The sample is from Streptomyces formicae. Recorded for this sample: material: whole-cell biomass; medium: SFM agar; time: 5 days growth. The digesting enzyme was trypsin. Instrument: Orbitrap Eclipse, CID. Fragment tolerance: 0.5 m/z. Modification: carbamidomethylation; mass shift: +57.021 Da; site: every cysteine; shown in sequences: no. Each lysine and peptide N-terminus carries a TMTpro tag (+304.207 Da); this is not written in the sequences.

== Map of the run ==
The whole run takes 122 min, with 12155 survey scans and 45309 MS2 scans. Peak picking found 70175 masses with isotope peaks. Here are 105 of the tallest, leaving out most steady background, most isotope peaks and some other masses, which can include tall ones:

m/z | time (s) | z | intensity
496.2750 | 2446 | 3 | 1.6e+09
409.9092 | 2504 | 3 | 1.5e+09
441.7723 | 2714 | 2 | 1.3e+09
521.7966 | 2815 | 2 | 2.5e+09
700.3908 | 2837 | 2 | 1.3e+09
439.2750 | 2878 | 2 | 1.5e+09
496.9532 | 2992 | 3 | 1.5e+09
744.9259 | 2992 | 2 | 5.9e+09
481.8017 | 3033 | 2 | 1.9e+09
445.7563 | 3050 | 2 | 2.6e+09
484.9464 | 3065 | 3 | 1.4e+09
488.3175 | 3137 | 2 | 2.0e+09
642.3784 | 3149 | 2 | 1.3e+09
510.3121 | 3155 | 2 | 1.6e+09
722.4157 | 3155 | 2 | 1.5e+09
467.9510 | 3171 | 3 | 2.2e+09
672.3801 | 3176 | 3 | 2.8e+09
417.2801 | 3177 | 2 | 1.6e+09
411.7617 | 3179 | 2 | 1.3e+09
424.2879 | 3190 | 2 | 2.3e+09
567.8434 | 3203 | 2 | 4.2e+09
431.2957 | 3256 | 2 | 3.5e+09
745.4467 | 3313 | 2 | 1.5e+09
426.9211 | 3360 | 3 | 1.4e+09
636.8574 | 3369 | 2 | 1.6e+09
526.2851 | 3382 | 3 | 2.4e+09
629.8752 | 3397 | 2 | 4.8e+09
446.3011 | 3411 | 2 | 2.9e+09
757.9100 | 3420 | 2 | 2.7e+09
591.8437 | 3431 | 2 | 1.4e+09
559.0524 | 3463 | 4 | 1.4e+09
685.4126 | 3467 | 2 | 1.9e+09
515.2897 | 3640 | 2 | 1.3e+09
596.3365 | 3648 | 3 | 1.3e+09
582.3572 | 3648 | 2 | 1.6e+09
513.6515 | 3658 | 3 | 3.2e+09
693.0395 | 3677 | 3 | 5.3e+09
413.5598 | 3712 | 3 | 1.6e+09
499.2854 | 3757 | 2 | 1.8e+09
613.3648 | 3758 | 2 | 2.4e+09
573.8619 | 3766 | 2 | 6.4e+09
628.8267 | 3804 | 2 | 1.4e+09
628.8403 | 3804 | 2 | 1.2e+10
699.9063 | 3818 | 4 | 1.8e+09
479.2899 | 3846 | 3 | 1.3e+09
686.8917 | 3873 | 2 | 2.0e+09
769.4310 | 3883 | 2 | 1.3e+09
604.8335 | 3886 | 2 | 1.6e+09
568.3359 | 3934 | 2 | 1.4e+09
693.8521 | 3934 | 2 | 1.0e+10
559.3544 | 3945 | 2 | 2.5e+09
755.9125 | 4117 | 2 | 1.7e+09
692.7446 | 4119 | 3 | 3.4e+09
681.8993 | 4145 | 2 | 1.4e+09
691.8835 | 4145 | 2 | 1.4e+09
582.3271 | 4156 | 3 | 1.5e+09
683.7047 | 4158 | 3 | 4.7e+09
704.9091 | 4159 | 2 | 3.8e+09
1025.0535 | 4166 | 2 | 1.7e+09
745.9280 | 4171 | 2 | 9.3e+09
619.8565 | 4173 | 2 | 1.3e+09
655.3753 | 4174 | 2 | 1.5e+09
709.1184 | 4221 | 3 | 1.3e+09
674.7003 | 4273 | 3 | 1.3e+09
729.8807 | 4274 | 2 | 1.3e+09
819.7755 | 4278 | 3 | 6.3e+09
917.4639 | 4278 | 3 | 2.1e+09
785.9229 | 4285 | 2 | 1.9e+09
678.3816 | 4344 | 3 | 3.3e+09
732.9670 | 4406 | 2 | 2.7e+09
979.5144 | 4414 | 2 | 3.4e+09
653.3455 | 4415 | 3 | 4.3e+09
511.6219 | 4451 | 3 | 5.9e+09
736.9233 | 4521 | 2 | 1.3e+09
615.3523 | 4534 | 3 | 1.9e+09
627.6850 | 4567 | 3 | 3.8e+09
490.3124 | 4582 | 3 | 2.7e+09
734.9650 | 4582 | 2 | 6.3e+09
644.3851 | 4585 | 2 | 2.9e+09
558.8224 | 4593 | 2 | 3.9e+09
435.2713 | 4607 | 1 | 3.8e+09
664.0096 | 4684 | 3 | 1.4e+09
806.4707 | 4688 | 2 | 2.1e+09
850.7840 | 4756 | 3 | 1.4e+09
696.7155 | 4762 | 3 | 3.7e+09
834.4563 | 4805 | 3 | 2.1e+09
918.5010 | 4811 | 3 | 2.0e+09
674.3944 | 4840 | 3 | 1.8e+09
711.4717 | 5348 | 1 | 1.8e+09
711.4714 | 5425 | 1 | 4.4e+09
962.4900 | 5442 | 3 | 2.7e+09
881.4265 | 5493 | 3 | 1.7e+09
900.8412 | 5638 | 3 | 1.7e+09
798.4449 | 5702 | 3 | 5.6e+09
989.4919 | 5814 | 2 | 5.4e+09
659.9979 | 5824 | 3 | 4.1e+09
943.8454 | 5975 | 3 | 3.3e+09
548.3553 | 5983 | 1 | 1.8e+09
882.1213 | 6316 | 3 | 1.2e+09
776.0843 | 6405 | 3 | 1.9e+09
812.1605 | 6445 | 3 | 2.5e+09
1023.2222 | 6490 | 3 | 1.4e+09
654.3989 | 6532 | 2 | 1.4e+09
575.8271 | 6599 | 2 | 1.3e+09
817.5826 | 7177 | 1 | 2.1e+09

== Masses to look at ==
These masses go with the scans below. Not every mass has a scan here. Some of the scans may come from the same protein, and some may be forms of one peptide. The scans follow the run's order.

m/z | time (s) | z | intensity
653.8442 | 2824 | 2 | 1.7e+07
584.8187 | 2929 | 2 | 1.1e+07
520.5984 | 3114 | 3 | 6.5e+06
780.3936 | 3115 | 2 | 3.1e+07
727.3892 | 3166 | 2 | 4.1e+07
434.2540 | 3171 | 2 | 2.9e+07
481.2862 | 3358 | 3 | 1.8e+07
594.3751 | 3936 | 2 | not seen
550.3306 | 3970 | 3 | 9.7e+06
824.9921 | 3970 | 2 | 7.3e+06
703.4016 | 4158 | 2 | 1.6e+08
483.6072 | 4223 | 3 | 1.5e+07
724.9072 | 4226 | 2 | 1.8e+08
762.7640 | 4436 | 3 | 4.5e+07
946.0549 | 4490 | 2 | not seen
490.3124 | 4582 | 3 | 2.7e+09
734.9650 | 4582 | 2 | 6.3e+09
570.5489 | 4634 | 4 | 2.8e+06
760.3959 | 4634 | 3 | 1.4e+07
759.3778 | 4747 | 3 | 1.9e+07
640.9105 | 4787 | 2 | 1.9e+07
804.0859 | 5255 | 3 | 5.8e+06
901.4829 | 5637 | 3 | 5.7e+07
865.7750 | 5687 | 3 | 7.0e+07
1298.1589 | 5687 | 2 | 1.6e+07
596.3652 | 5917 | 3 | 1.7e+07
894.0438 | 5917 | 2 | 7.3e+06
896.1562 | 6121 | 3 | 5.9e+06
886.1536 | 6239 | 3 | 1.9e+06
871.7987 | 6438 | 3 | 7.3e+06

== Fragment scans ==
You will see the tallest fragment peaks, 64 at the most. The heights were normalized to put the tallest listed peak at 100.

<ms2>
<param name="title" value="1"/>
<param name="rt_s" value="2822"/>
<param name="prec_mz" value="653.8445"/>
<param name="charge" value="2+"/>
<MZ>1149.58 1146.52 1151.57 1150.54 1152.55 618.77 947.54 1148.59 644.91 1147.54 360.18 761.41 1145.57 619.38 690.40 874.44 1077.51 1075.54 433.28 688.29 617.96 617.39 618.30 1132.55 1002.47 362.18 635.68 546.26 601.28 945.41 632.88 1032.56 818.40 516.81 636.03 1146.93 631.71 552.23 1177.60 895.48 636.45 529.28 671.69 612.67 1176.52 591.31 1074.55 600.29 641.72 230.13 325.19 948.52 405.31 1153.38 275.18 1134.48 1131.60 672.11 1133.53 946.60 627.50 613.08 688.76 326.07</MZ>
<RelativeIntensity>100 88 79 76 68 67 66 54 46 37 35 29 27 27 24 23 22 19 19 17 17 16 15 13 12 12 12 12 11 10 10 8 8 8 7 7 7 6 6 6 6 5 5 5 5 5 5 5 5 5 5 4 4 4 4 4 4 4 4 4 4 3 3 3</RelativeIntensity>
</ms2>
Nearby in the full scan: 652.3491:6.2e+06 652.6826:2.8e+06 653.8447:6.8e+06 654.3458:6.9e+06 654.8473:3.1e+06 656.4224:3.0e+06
Candidate sequences:
1. GAWAAGEQGR, secure, 99%
Fragment matches:
947.54 b7
644.91 precursor-H2O^2
360.18 y3
761.41 b5
619.38 b3
690.40 b4
874.44 y8
1075.54 b8
433.28 b2
688.29 y7
617.39 y6
1132.55 b9
362.18 b1
546.26 y5
601.28 b3-H2O
945.41 y9
818.40 b6
529.28 y5-NH3
591.31 a3
600.29 y6-NH3
948.52 b7+i
405.31 a2
1133.53 b9+i
946.60 y9+i

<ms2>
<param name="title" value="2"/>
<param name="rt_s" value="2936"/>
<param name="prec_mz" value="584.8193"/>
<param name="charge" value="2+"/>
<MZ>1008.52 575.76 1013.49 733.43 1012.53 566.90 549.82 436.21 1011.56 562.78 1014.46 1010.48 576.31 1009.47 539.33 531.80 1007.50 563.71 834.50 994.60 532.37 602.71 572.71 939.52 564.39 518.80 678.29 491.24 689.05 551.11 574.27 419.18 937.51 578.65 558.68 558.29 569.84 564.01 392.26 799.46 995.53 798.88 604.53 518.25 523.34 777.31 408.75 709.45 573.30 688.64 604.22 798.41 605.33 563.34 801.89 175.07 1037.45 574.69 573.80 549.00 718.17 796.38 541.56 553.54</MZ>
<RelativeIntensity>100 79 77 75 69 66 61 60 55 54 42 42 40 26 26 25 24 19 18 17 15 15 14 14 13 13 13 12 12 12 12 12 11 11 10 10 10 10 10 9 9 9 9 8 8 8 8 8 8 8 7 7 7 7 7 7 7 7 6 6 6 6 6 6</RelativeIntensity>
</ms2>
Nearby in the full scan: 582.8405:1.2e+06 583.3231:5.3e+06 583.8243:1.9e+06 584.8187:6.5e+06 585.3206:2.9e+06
Candidate sequences:
1. SVLETCR, secure, 98%
Fragment matches:
575.76 precursor-H2O^2
733.43 b4
436.21 y3
834.50 b5
994.60 b6
678.29 y5
491.24 b2
419.18 y3-NH3
392.26 b1
995.53 b6+i
604.53 b3
777.31 y6
175.07 y1

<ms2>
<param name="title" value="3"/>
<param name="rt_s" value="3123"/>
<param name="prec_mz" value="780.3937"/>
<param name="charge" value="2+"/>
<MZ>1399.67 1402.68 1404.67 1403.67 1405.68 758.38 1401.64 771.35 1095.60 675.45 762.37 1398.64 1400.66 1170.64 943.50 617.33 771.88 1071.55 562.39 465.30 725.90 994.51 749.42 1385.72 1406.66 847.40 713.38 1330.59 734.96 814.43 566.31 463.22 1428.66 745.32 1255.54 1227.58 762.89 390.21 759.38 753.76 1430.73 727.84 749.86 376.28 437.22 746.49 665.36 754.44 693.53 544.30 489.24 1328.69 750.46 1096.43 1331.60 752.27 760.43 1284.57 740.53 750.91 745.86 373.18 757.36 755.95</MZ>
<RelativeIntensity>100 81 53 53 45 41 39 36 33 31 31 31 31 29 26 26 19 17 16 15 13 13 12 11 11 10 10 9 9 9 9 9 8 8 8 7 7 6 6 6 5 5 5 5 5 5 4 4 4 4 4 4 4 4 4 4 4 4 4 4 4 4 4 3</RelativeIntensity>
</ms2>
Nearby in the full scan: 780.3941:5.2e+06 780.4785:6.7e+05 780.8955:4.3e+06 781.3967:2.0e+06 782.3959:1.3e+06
Candidate sequences:
1. CTFTEQVGGTR, secure, 99%
Fragment matches:
771.35 precursor-H2O^2
1095.60 y10
1170.64 b7
943.50 b5
617.33 y6
1071.55 b6
465.30 b1
994.51 y9
1385.72 b10
847.40 y8
713.38 b3
814.43 b4
566.31 b2
1227.58 b8
390.21 y4
437.22 a1
1096.43 y10+i
1284.57 b9
373.18 y4-NH3

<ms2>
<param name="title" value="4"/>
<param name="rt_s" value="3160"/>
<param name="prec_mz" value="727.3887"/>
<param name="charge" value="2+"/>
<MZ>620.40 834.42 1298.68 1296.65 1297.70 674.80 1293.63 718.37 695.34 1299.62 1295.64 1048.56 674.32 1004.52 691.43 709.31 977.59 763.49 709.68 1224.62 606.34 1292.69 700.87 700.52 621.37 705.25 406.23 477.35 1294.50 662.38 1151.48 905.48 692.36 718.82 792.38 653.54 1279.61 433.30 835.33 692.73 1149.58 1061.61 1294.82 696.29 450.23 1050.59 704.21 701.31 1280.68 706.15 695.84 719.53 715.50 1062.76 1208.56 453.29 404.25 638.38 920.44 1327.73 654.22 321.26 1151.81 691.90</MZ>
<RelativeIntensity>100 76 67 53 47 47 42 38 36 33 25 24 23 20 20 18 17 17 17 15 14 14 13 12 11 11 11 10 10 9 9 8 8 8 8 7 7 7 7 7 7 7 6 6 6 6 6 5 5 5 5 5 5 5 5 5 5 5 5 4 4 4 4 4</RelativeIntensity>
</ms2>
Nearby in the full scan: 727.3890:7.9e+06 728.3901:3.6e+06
Candidate sequences:
1. TAGQGDAVFGAR, secure, 99%
Fragment matches:
620.40 y6
834.42 b6
718.37 precursor-H2O^2
1048.56 y11
1004.52 b8
691.43 a5
977.59 y10
621.37 y6+i
406.23 b1
477.35 b2
662.38 b4
905.48 b7
792.38 y8
1279.61 b11
433.30 y4-NH3
835.33 b6+i
450.23 y4
1280.68 b11+i
1208.56 b10
920.44 y9

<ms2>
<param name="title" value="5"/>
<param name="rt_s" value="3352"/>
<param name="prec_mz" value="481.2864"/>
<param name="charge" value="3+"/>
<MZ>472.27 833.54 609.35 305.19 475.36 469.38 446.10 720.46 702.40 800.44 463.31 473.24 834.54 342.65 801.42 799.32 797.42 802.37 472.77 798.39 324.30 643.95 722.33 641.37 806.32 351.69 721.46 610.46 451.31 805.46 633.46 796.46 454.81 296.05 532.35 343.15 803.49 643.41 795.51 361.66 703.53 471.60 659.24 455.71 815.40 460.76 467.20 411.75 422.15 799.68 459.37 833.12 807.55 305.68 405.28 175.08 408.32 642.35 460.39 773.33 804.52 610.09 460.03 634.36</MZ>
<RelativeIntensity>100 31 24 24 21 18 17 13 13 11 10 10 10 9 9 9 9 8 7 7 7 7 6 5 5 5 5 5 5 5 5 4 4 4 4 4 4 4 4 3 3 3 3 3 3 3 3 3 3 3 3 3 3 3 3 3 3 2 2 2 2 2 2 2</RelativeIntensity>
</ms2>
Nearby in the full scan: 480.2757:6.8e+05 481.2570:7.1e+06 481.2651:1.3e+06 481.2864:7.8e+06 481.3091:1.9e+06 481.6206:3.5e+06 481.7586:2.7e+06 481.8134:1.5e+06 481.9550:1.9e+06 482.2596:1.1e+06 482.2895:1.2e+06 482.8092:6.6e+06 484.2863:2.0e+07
Candidate sequences:
1. LNTSIHPSIR, secure, 99%
Fragment matches:
472.27 y4
833.54 b5
609.35 y5
305.19 y5^2
475.36 precursor-H2O^3
720.46 b4
702.40 b4-H2O
834.54 b5+i
721.46 b4+i
633.46 b3
532.35 b2
703.53 b4-H2O+i
405.28 y7^2
175.08 y1

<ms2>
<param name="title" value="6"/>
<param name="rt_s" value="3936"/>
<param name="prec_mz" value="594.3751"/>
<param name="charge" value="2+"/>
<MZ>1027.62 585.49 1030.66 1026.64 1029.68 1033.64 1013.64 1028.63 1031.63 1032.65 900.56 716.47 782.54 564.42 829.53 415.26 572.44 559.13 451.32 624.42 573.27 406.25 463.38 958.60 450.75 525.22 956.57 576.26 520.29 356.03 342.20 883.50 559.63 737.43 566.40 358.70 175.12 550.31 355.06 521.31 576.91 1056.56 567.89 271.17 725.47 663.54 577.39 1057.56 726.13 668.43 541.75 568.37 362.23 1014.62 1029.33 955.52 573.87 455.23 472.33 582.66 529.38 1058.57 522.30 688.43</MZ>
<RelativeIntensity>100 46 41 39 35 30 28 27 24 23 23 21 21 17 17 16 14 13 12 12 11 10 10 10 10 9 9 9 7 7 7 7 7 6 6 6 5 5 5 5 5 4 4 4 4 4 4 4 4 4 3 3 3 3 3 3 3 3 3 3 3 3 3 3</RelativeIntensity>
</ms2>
Candidate sequences:
1. TGGPVLALR, secure, 99%
Fragment matches:
585.49 precursor-H2O^2
1013.64 b8
900.56 b7
716.47 b5
782.54 y8
829.53 b6
406.25 b1
463.38 b2
520.29 b3
342.20 y3-NH3
175.12 y1
271.17 y2-NH3
725.47 y7
668.43 y6
1014.62 b8+i
455.23 y4-NH3
472.33 y4
688.43 a5

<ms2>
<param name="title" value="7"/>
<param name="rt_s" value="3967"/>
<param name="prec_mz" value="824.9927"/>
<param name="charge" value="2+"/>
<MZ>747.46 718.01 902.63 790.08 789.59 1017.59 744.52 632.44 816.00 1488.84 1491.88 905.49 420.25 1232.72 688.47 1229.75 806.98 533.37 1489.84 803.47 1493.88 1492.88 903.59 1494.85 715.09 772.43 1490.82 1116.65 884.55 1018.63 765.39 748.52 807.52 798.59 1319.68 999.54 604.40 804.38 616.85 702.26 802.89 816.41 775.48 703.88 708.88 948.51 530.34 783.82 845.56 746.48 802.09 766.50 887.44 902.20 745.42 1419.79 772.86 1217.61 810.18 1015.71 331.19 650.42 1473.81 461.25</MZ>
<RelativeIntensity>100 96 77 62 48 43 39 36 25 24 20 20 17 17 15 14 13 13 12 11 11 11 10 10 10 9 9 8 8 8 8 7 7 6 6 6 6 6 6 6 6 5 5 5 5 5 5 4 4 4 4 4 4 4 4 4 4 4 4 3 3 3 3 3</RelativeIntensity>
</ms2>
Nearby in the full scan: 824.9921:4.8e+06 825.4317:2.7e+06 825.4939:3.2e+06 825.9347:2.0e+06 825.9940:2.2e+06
Candidate sequences:
1. DLVDGTPKPV, secure, 99%
Fragment matches:
747.46 b4
718.01 b8^2
902.63 y6
1017.59 y7
744.52 y4
632.44 b3
816.00 precursor-H2O^2
905.49 b6
420.25 b1
1229.75 y9
533.37 b2
903.59 y6+i
1116.65 y8
884.55 y6-H2O
1018.63 y7+i
748.52 b4+i
999.54 y7-H2O
604.40 a3
845.56 y5
887.44 b6-H2O
745.42 y4+i

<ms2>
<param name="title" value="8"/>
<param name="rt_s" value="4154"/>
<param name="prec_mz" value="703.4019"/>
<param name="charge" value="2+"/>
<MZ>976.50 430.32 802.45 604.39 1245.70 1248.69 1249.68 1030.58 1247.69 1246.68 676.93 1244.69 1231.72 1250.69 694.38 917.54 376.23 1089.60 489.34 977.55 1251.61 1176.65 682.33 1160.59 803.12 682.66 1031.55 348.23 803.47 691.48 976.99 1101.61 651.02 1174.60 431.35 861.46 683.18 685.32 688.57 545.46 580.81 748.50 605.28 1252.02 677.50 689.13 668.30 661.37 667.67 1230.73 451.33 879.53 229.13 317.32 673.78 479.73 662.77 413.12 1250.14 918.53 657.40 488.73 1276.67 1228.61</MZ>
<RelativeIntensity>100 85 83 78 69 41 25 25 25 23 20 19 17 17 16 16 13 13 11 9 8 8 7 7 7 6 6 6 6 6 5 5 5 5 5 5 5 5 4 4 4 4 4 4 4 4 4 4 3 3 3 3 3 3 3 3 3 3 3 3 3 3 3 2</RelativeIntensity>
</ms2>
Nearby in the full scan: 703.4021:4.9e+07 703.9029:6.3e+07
Candidate sequences:
1. ALDGSLDIAAR, secure, 99%
Fragment matches:
976.50 b7
430.32 y4
802.45 y8
604.39 b3
1030.58 y10
1231.72 b10
694.38 precursor-H2O^2
917.54 y9
376.23 b1
1089.60 b8
489.34 b2
1160.59 b9
1031.55 y10+i
348.23 a1
431.35 y4+i
861.46 b6
748.50 b5
605.28 b3+i
661.37 b4
229.13 y2-NH3
317.32 y3
918.53 y9+i

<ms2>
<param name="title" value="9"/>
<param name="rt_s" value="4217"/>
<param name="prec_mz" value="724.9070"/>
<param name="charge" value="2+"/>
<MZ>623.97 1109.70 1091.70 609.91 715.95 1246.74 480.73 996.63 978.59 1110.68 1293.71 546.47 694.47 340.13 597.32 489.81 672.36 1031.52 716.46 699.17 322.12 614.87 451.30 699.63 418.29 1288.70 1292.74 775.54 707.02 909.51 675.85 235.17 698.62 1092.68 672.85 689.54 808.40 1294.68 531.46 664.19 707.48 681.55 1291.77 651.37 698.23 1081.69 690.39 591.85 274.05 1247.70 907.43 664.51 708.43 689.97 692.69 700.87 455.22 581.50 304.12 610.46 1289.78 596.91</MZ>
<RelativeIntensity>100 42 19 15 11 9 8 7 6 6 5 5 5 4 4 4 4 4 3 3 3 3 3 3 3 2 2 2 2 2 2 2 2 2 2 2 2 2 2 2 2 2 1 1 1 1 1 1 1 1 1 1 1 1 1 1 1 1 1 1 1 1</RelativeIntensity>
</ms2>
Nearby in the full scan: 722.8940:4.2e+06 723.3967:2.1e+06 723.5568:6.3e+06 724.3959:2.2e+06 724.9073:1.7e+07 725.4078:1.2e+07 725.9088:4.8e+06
Candidate sequences:
1. LYLNTSIHPS, secure, 99%
Fragment matches:
623.97 b8^2
1109.70 b7
1091.70 b7-H2O
715.95 precursor-H2O^2
1246.74 b8
996.63 b6
978.59 b6-H2O
1110.68 b7+i
694.47 b3
340.13 y3
672.36 b9^2
1031.52 y9
322.12 y3-H2O
418.29 b1
909.51 b5
1247.70 b8+i

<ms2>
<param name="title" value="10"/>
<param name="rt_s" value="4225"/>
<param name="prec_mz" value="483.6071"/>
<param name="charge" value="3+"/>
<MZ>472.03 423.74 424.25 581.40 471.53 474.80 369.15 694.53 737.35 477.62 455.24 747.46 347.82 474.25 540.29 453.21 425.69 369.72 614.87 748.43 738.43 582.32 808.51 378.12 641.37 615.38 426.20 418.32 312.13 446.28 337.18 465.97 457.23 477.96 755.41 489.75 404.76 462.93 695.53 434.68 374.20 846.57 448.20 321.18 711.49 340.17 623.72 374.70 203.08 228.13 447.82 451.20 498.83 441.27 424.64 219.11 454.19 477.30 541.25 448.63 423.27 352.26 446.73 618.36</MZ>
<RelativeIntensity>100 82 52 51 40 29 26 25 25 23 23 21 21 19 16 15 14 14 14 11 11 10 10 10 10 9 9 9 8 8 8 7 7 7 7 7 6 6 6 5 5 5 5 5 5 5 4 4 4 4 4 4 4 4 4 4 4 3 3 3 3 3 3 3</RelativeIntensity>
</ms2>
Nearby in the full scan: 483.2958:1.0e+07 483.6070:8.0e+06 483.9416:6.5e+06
The same neutral mass as scan 9, at another charge and at about the same time. The peaks in common include scan 9's b1, b3 and y3.
Candidate sequences:
1. LYLNTSIHPS, secure, 99%
Fragment matches:
581.40 b2
694.53 b3
737.35 y7-H2O
477.62 precursor-H2O^3
455.24 b5^2
540.29 y5
453.21 y4
614.87 b8-H2O^2
738.43 y7-H2O+i
582.32 b2+i
808.51 b4
378.12 y7^2
641.37 y6
418.32 b1
755.41 y7
695.53 b3+i
321.18 y6^2
340.17 y3
203.08 y2
498.83 b6^2
454.19 y4+i
541.25 y5+i

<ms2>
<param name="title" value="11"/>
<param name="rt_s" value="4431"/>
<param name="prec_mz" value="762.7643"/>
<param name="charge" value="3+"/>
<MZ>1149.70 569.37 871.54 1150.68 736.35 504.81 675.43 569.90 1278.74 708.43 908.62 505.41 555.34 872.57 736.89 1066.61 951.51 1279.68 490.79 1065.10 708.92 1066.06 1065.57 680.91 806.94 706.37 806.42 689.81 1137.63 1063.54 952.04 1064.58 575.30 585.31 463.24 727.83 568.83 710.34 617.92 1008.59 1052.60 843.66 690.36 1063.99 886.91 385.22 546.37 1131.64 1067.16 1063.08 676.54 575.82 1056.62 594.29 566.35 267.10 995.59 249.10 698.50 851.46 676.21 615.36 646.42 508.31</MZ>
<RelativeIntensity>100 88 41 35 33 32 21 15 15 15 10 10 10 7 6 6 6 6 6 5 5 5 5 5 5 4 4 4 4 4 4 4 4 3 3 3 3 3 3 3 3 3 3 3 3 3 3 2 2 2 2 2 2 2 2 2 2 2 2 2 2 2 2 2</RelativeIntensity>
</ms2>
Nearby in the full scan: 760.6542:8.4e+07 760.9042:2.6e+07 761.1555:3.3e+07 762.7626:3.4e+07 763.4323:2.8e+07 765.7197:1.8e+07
Candidate sequences:
1. LGAEPVHEPGSPLLAEPIR, secure, 99%
Fragment matches:
1149.70 y11
569.37 b8^2
871.54 b6
1150.68 y11+i
504.81 b7^2
675.43 b4
1278.74 y12
708.43 y13^2
908.62 y8
872.57 b6+i
951.51 b16^2
1279.68 y12+i
806.42 y15^2
1137.63 b8
585.31 y5
1008.59 b7
1052.60 y10
385.22 y3
546.37 b3
1131.64 y11-H2O
1056.62 b18^2
995.59 y9
698.50 y6
851.46 b14^2
646.42 b10^2

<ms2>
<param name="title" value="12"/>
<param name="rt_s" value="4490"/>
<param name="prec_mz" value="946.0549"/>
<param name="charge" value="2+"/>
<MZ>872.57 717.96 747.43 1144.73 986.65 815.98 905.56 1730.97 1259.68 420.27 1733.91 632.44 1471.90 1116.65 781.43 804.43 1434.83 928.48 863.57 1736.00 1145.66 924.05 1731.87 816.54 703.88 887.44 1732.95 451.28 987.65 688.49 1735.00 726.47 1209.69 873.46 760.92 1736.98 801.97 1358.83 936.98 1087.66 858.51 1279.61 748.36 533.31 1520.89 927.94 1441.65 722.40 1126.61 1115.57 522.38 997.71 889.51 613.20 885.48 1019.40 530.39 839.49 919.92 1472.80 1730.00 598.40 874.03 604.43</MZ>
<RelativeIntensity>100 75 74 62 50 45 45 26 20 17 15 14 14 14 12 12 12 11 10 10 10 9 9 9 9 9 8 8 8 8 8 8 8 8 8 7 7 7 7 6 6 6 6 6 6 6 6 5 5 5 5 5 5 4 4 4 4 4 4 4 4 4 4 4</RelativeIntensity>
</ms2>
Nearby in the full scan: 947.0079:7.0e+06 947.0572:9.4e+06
Against scan 7, this peptide measures about 242.12 Da heavier. The peaks in common include scan 7's b1, b2, b3, b4, b6 and b8^2. Shifted by that mass: that scan's y4 to 986.65 (y6 here), y5 to 1087.66 (y7 here), y6 to 1144.73 (y8 here), y7 to 1259.68 (y9 here), y8 to 1358.83 (y10 here).
Candidate sequences:
1. DLVDGTPKPVLE, secure, 99%
Fragment matches:
872.57 b11^2 or y5-NH3
717.96 b8^2
747.43 b4
1144.73 y8
986.65 y6
815.98 b10^2
905.56 b6
1259.68 y9
420.27 b1
632.44 b3
1471.90 y11
804.43 b5
1434.83 b8
863.57 b11-H2O^2
1145.66 y8+i
887.44 b6-H2O
987.65 y6+i
1358.83 y10
936.98 precursor-H2O^2
1087.66 y7
748.36 b4+i
533.31 b2
1126.61 y8-H2O
889.51 y5
1472.80 y11+i
604.43 a3

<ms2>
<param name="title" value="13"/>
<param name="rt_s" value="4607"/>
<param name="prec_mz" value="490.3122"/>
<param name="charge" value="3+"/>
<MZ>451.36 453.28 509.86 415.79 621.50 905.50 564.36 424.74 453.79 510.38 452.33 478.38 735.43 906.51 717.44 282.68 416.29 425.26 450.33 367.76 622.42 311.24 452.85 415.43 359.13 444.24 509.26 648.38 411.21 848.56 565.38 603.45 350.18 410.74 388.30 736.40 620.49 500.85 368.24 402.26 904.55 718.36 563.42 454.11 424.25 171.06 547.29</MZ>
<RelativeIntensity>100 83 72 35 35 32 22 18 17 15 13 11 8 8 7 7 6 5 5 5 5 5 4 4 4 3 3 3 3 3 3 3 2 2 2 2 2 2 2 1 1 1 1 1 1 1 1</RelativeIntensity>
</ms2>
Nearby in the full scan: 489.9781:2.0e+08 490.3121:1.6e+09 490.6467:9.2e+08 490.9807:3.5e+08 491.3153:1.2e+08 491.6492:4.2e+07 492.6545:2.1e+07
Candidate sequences:
1. ELTSLGLK, secure, 99%
Fragment matches:
451.36 y1
453.28 b6^2
509.86 b7^2
415.79 b5-H2O^2
621.50 y3
905.50 b6
564.36 y2
424.74 b5^2
452.33 y1+i
735.43 b4
906.51 b6+i
282.68 y2^2
367.76 y4^2
622.42 y3+i
311.24 y3^2
452.85 y6-H2O^2
444.24 b6-H2O^2
648.38 b3
411.21 y5^2
848.56 b5
565.38 y2+i
603.45 y3-H2O
736.40 b4+i

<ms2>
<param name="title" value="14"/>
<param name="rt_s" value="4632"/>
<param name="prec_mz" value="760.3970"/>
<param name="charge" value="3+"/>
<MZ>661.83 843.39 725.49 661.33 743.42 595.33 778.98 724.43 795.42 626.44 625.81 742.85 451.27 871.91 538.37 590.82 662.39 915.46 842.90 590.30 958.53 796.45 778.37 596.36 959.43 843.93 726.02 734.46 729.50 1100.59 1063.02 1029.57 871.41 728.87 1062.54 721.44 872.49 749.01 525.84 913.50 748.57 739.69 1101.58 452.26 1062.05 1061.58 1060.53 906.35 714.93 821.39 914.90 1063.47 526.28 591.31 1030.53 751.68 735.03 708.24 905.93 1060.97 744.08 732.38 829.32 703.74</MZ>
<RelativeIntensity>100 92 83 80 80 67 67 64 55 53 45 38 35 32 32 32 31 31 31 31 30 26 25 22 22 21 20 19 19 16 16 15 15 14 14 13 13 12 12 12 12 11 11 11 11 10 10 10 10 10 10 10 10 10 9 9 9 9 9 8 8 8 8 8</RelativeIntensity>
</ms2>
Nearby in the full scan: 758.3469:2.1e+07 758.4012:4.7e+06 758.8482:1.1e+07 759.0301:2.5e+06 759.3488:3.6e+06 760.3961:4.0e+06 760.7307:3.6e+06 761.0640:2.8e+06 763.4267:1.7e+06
Candidate sequences:
1. FWQFHEAAYAEGSK, secure, 99%
Fragment matches:
661.83 b8^2
843.39 b11^2
595.33 y3
724.43 y4
795.42 y5
625.81 b7^2
742.85 b9^2
451.27 y1
871.91 b12^2
538.37 y2
590.30 b6^2
958.53 y6
796.45 y5+i
778.37 b10^2 or y5-NH3
596.36 y3+i
959.43 y6+i
1100.59 y8
1029.57 y7
525.84 b5^2
913.50 b4
1101.58 y8+i
821.39 y12^2
914.90 b13^2 or y13^2
1030.53 y7+i

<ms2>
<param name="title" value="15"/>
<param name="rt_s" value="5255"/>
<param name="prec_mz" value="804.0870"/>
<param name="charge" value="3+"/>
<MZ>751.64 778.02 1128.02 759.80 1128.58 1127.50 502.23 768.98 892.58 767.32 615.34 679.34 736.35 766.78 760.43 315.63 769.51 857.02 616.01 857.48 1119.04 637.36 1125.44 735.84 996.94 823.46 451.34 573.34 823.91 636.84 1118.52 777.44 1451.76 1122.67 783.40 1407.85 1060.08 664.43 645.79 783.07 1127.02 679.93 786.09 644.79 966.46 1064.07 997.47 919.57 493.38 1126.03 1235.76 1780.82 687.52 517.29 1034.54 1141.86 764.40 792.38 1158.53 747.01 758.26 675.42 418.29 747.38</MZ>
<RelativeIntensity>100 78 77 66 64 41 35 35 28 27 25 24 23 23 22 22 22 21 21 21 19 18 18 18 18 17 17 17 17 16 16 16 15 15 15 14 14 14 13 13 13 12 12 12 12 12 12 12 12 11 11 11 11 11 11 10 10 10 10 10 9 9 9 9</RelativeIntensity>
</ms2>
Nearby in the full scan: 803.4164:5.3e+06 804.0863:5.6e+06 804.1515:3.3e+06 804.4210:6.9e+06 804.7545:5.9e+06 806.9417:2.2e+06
Candidate sequences:
1. IVFLDTELGDEEDVAERR, secure, 99%
Fragment matches:
759.80 y13^2
502.23 y8^2
768.98 b11^2
892.58 b5
857.48 y7-NH3
1119.04 b17^2
996.94 y17^2
777.44 b4
1122.67 b7
1407.85 b10
664.43 b3
644.79 y11^2
1235.76 b8
1780.82 b13
517.29 b2
1158.53 y10-NH3
418.29 b1

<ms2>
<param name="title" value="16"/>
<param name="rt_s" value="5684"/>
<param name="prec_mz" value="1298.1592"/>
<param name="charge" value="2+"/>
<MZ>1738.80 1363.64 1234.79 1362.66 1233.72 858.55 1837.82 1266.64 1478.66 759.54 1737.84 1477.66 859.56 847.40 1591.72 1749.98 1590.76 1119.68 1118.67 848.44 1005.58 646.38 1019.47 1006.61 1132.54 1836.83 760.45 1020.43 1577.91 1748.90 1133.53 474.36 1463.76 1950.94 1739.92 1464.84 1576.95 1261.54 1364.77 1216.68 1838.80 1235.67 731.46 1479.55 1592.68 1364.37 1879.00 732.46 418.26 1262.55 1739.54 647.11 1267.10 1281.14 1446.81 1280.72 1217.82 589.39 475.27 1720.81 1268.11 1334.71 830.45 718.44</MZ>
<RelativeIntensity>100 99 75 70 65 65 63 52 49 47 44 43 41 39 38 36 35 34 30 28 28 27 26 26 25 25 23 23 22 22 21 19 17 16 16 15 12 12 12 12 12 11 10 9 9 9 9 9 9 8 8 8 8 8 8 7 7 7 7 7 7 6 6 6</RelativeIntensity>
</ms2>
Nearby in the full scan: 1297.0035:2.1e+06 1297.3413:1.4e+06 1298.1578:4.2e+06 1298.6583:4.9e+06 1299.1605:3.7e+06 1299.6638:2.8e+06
Candidate sequences:
1. INNIVFLDTELGDEEDVAER, secure, 99%
Fragment matches:
1362.66 y12
1233.72 b8
858.55 b5
1478.66 y13+i
759.54 b4
1737.84 y15
1477.66 y13
859.56 b5+i
847.40 y7
1591.72 y14+i
1590.76 y14
1118.67 b7
1005.58 b6
646.38 b3
1019.47 y9
1132.54 y10
1836.83 y16
760.45 b4+i
1748.90 b13
1133.53 y10+i
474.36 y4
1463.76 b10
1464.84 b10+i
1576.95 b11
1261.54 y11
1216.68 b8-NH3
731.46 a4
418.26 b1
1262.55 y11+i
1446.81 b10-NH3
1217.82 b8-NH3+i
589.39 y5
475.27 y4+i
1720.81 y15-NH3
1334.71 b9
718.44 y6

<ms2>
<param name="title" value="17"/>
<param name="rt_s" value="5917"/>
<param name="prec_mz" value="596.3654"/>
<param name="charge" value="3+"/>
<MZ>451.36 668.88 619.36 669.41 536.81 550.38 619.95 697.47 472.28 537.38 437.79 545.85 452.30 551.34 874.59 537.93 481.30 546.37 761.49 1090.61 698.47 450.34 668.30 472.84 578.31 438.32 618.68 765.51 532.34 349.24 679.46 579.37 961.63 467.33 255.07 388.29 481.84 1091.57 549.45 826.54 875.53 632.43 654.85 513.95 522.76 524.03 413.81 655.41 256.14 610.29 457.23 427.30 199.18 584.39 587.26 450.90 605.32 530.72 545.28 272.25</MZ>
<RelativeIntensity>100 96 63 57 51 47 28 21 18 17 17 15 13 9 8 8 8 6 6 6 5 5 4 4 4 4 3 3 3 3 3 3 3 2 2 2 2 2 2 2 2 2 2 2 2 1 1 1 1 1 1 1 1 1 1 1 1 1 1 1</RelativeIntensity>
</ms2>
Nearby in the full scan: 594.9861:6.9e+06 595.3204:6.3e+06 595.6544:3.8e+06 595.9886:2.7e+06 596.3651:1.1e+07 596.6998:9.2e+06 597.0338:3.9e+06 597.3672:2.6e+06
Candidate sequences:
1. TLIELSEFVK, secure, 99%
Fragment matches:
451.36 y1
668.88 b9^2
619.36 b8^2
536.81 b7-H2O^2
550.38 y2
697.47 y3
472.28 b6-H2O^2
437.79 b5^2
545.85 b7^2
452.30 y1+i
551.34 y2+i
874.59 b5
481.30 b6^2
761.49 b4
1090.61 b7
698.47 y3+i
578.31 y7^2
532.34 y2-H2O
349.24 y3^2
679.46 y3-H2O
961.63 b6
1091.57 b7+i
826.54 y4
875.53 b5+i
632.43 b3

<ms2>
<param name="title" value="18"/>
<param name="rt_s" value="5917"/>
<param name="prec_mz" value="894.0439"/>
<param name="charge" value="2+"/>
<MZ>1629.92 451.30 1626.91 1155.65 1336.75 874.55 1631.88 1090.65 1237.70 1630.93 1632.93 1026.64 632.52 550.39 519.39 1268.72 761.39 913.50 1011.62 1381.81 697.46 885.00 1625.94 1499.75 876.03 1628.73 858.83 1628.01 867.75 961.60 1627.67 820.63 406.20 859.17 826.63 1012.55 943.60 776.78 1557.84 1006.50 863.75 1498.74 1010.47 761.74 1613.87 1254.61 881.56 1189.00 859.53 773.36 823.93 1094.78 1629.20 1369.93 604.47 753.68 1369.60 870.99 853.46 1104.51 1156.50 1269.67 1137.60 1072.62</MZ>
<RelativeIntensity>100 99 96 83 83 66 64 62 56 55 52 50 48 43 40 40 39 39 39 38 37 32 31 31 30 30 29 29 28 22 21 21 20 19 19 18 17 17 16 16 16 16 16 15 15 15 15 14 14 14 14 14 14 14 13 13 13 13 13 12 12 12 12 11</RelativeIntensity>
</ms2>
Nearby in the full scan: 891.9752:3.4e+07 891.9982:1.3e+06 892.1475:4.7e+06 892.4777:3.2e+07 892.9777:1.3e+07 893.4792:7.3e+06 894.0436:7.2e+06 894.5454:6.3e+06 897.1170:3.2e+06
Same neutral mass as scan 17, at another charge and at about the same time. The peaks in common include scan 17's b4, b5, b6, b7, y1, y2, y3 and y4.
Candidate sequences:
1. TLIELSEFVK, secure, 99%
Fragment matches:
451.30 y1
1155.65 y7
1336.75 b9
874.55 b5
1090.65 b7
1237.70 b8
1026.64 y6
632.52 b3
550.39 y2
519.39 b2
1268.72 y8
761.39 b4
913.50 y5
1381.81 y9
697.46 y3
885.00 precursor-H2O^2
961.60 b6
406.20 b1
826.63 y4
943.60 b6-H2O
604.47 a3
1156.50 y7+i
1269.67 y8+i
1137.60 y7-H2O
1072.62 b7-H2O

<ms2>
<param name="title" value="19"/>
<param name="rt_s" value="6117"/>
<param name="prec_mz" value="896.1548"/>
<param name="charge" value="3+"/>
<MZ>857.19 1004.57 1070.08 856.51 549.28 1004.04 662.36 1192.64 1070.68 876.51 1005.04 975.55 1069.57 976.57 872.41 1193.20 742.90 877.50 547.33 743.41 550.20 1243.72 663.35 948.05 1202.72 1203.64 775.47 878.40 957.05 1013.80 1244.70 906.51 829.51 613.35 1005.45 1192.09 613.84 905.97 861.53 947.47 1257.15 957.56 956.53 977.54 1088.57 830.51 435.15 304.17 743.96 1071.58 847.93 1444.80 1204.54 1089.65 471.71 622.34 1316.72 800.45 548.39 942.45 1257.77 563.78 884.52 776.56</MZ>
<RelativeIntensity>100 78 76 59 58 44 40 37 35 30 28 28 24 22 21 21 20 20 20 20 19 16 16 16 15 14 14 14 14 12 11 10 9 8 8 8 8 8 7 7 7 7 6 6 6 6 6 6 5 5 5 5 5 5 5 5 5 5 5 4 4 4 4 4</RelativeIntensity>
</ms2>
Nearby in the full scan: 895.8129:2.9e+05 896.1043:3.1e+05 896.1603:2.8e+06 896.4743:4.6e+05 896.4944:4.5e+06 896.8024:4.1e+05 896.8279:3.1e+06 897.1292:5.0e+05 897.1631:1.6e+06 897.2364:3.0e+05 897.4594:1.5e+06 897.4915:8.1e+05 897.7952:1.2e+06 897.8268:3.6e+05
Candidate sequences:
1. QNPGQLN[+0.9840]SVQLNIVTLINMER, favoured, 65%
2. Q[+0.9840]NPGQLNSVQLNIVTLINMER, outside chance, 5%
3. QN[+0.9840]PGQLNSVQLNIVTLINMER, outside chance, 5%
4. QNPGQLNSVQLN[+0.9840]IVTLINMER, outside chance, 5%
Fragment matches (best match):
856.51 b13^2
549.28 y4
1004.04 b16-H2O^2
662.36 y5
1192.64 b19^2
1070.68 y19^2
876.51 y7
975.55 y8
1069.57 b17^2
976.57 y8+i
742.90 b11^2
877.50 y7+i
547.33 b2
550.20 y4+i
1243.72 b9
663.35 y5+i
1202.72 y10
1203.64 y10+i
775.47 y6
1244.70 b9+i
829.51 b5
905.97 b14^2
947.47 b15-H2O^2
957.56 y8-H2O
956.53 b15^2
1088.57 y9
830.51 b5+i
435.15 y3
304.17 y2
1089.65 y9+i
548.39 b2+i
942.45 b6
776.56 y6+i

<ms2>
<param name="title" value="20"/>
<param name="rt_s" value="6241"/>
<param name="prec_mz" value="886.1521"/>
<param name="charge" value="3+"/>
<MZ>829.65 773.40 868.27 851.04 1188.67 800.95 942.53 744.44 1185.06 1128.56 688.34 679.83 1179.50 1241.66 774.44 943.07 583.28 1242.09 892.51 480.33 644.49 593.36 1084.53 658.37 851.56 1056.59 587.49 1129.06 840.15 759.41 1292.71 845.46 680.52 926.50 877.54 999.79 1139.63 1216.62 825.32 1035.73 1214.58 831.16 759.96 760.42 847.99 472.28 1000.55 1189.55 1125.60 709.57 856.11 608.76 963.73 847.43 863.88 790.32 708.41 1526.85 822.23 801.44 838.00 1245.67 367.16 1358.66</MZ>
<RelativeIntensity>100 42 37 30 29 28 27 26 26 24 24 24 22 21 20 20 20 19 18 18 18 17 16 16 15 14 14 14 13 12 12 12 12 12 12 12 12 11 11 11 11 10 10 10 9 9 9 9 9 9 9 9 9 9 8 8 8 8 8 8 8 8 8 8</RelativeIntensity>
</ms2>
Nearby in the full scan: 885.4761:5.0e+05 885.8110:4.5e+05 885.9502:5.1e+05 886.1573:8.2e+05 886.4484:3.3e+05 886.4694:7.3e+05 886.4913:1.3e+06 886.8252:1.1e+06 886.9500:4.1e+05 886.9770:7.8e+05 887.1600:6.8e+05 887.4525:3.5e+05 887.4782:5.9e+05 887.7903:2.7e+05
Candidate sequences:
1. ALQEQDQVAAELGLLDADALLR, probable, 90%
Fragment matches:
829.65 b13^2
773.40 y7
1188.67 a8
800.95 b12^2
942.53 b15^2
744.44 b11^2
1185.06 b20^2
1128.56 b19^2
1241.66 b21^2
774.44 y7+i
658.37 y6
1056.59 y10
587.49 y5
999.79 y9 or b16^2
1216.62 b8
1035.73 b17^2
472.28 y4
1358.66 b10

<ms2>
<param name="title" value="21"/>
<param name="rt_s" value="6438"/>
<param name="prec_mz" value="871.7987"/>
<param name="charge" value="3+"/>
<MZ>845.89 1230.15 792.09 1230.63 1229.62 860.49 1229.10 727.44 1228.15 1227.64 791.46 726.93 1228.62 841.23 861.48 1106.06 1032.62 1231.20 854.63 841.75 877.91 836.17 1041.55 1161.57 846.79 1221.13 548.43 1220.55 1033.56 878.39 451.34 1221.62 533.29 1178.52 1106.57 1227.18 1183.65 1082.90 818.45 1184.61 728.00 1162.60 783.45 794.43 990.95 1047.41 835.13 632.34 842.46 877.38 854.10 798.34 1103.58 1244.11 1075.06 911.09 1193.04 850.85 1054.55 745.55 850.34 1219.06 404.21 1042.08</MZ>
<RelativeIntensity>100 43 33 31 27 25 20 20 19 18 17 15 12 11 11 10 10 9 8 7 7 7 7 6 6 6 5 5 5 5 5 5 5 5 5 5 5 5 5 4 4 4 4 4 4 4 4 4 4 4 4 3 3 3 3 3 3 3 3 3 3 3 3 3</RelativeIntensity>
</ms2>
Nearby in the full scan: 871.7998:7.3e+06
Candidate sequences:
1. VEVLDGDEIREFLSAGLGFSR, secure, 99%
Fragment matches:
860.49 b5
791.46 y14^2
726.93 y13^2
861.48 b5+i
1032.62 b7
1161.57 b8
1033.56 b7+i
533.29 b2
1183.65 y11
1162.60 b8+i
794.43 y8
632.34 b3
854.10 b12^2
1054.55 y10
745.55 b4
404.21 b1

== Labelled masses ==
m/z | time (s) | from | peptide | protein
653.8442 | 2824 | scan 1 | GAWAAGEQGR | Thioredoxin domain-containing protein (A0A291QBL1)
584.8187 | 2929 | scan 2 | SVLETCR | Regulatory protein (A0A291Q180)
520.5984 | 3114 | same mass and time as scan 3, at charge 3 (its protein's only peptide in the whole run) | CTFTEQVGGTR | Oligopeptide transport system permease protein OppB (A0A291QFA4) (rests on one peptide)
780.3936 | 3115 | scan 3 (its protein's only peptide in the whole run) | CTFTEQVGGTR | Oligopeptide transport system permease protein OppB (A0A291QFA4) (rests on one peptide)
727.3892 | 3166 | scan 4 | TAGQGDAVFGAR | alpha-L-fucosidase (A0A291QJ84)
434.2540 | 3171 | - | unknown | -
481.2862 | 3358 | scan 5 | LNTSIHPSIR | Uncharacterized protein (A0A291QI82)
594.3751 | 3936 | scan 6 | TGGPVLALR | glnD
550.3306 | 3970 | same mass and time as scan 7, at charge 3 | DLVDGTPKPV | rplL
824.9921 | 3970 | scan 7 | DLVDGTPKPV | rplL
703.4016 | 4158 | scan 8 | ALDGSLDIAAR | glnD
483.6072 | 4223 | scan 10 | LYLNTSIHPS | Uncharacterized protein (A0A291QI82)
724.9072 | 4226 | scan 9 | LYLNTSIHPS | Uncharacterized protein (A0A291QI82)
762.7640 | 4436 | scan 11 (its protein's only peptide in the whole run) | LGAEPVHEPGSPLLAEPIR | Methylated-DNA--protein-cysteine methyltransferase (A0A291Q5V3) (rests on one peptide)
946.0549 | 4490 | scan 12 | DLVDGTPKPVLE | rplL
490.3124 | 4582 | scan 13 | ELTSLGLK | rplL
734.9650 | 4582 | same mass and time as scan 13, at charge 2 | ELTSLGLK | rplL
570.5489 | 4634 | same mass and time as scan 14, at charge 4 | FWQFHEAAYAEGSK | Thioredoxin domain-containing protein (A0A291QBL1)
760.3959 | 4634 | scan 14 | FWQFHEAAYAEGSK | Thioredoxin domain-containing protein (A0A291QBL1)
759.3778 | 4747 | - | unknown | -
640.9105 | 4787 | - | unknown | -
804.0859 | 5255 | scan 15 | IVFLDTELGDEEDVAERR | Uncharacterized protein (A0A291QI82)
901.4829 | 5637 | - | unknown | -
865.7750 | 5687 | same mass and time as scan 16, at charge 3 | INNIVFLDTELGDEEDVAER | Uncharacterized protein (A0A291QI82)
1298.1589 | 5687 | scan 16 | INNIVFLDTELGDEEDVAER | Uncharacterized protein (A0A291QI82)
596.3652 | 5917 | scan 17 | TLIELSEFVK | rplL
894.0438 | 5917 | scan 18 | TLIELSEFVK | rplL
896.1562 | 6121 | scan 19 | QNPGQLN[+0.9840]SVQLNIVTLINMER (site uncertain) | Uncharacterized protein (A0A291QI82)
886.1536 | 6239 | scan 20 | ALQEQDQVAAELGLLDADALLR | glnD
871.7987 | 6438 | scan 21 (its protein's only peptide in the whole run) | VEVLDGDEIREFLSAGLGFSR | cysC (rests on one peptide)

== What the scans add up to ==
- Scans 1 and 14: 2 peptides of Thioredoxin domain-containing protein (KY5_3878c, A0A291QBL1). These scans cover residues 138-161 of its 257 residues.
- Scans 5, 9, 10, 15, 16 and 19: 5 peptides of Uncharacterized protein (KY5_6403c, A0A291QI82). These scans cover residues 12-32, 93-113 and 168-179 of its 183 residues.
- Scans 6, 8 and 20: 3 peptides of Bifunctional uridylyltransferase/uridylyl-removing enzyme (glnD, A0A291QGY9). These scans cover residues 251-272, 612-620 and 711-721 of its 827 residues.
- Scans 7, 12, 13, 17 and 18: 4 peptides of Large ribosomal subunit protein bL12 (rplL, A0A291QEC0). These scans cover residues 17-26, 82-89 and 93-104 of its 128 residues.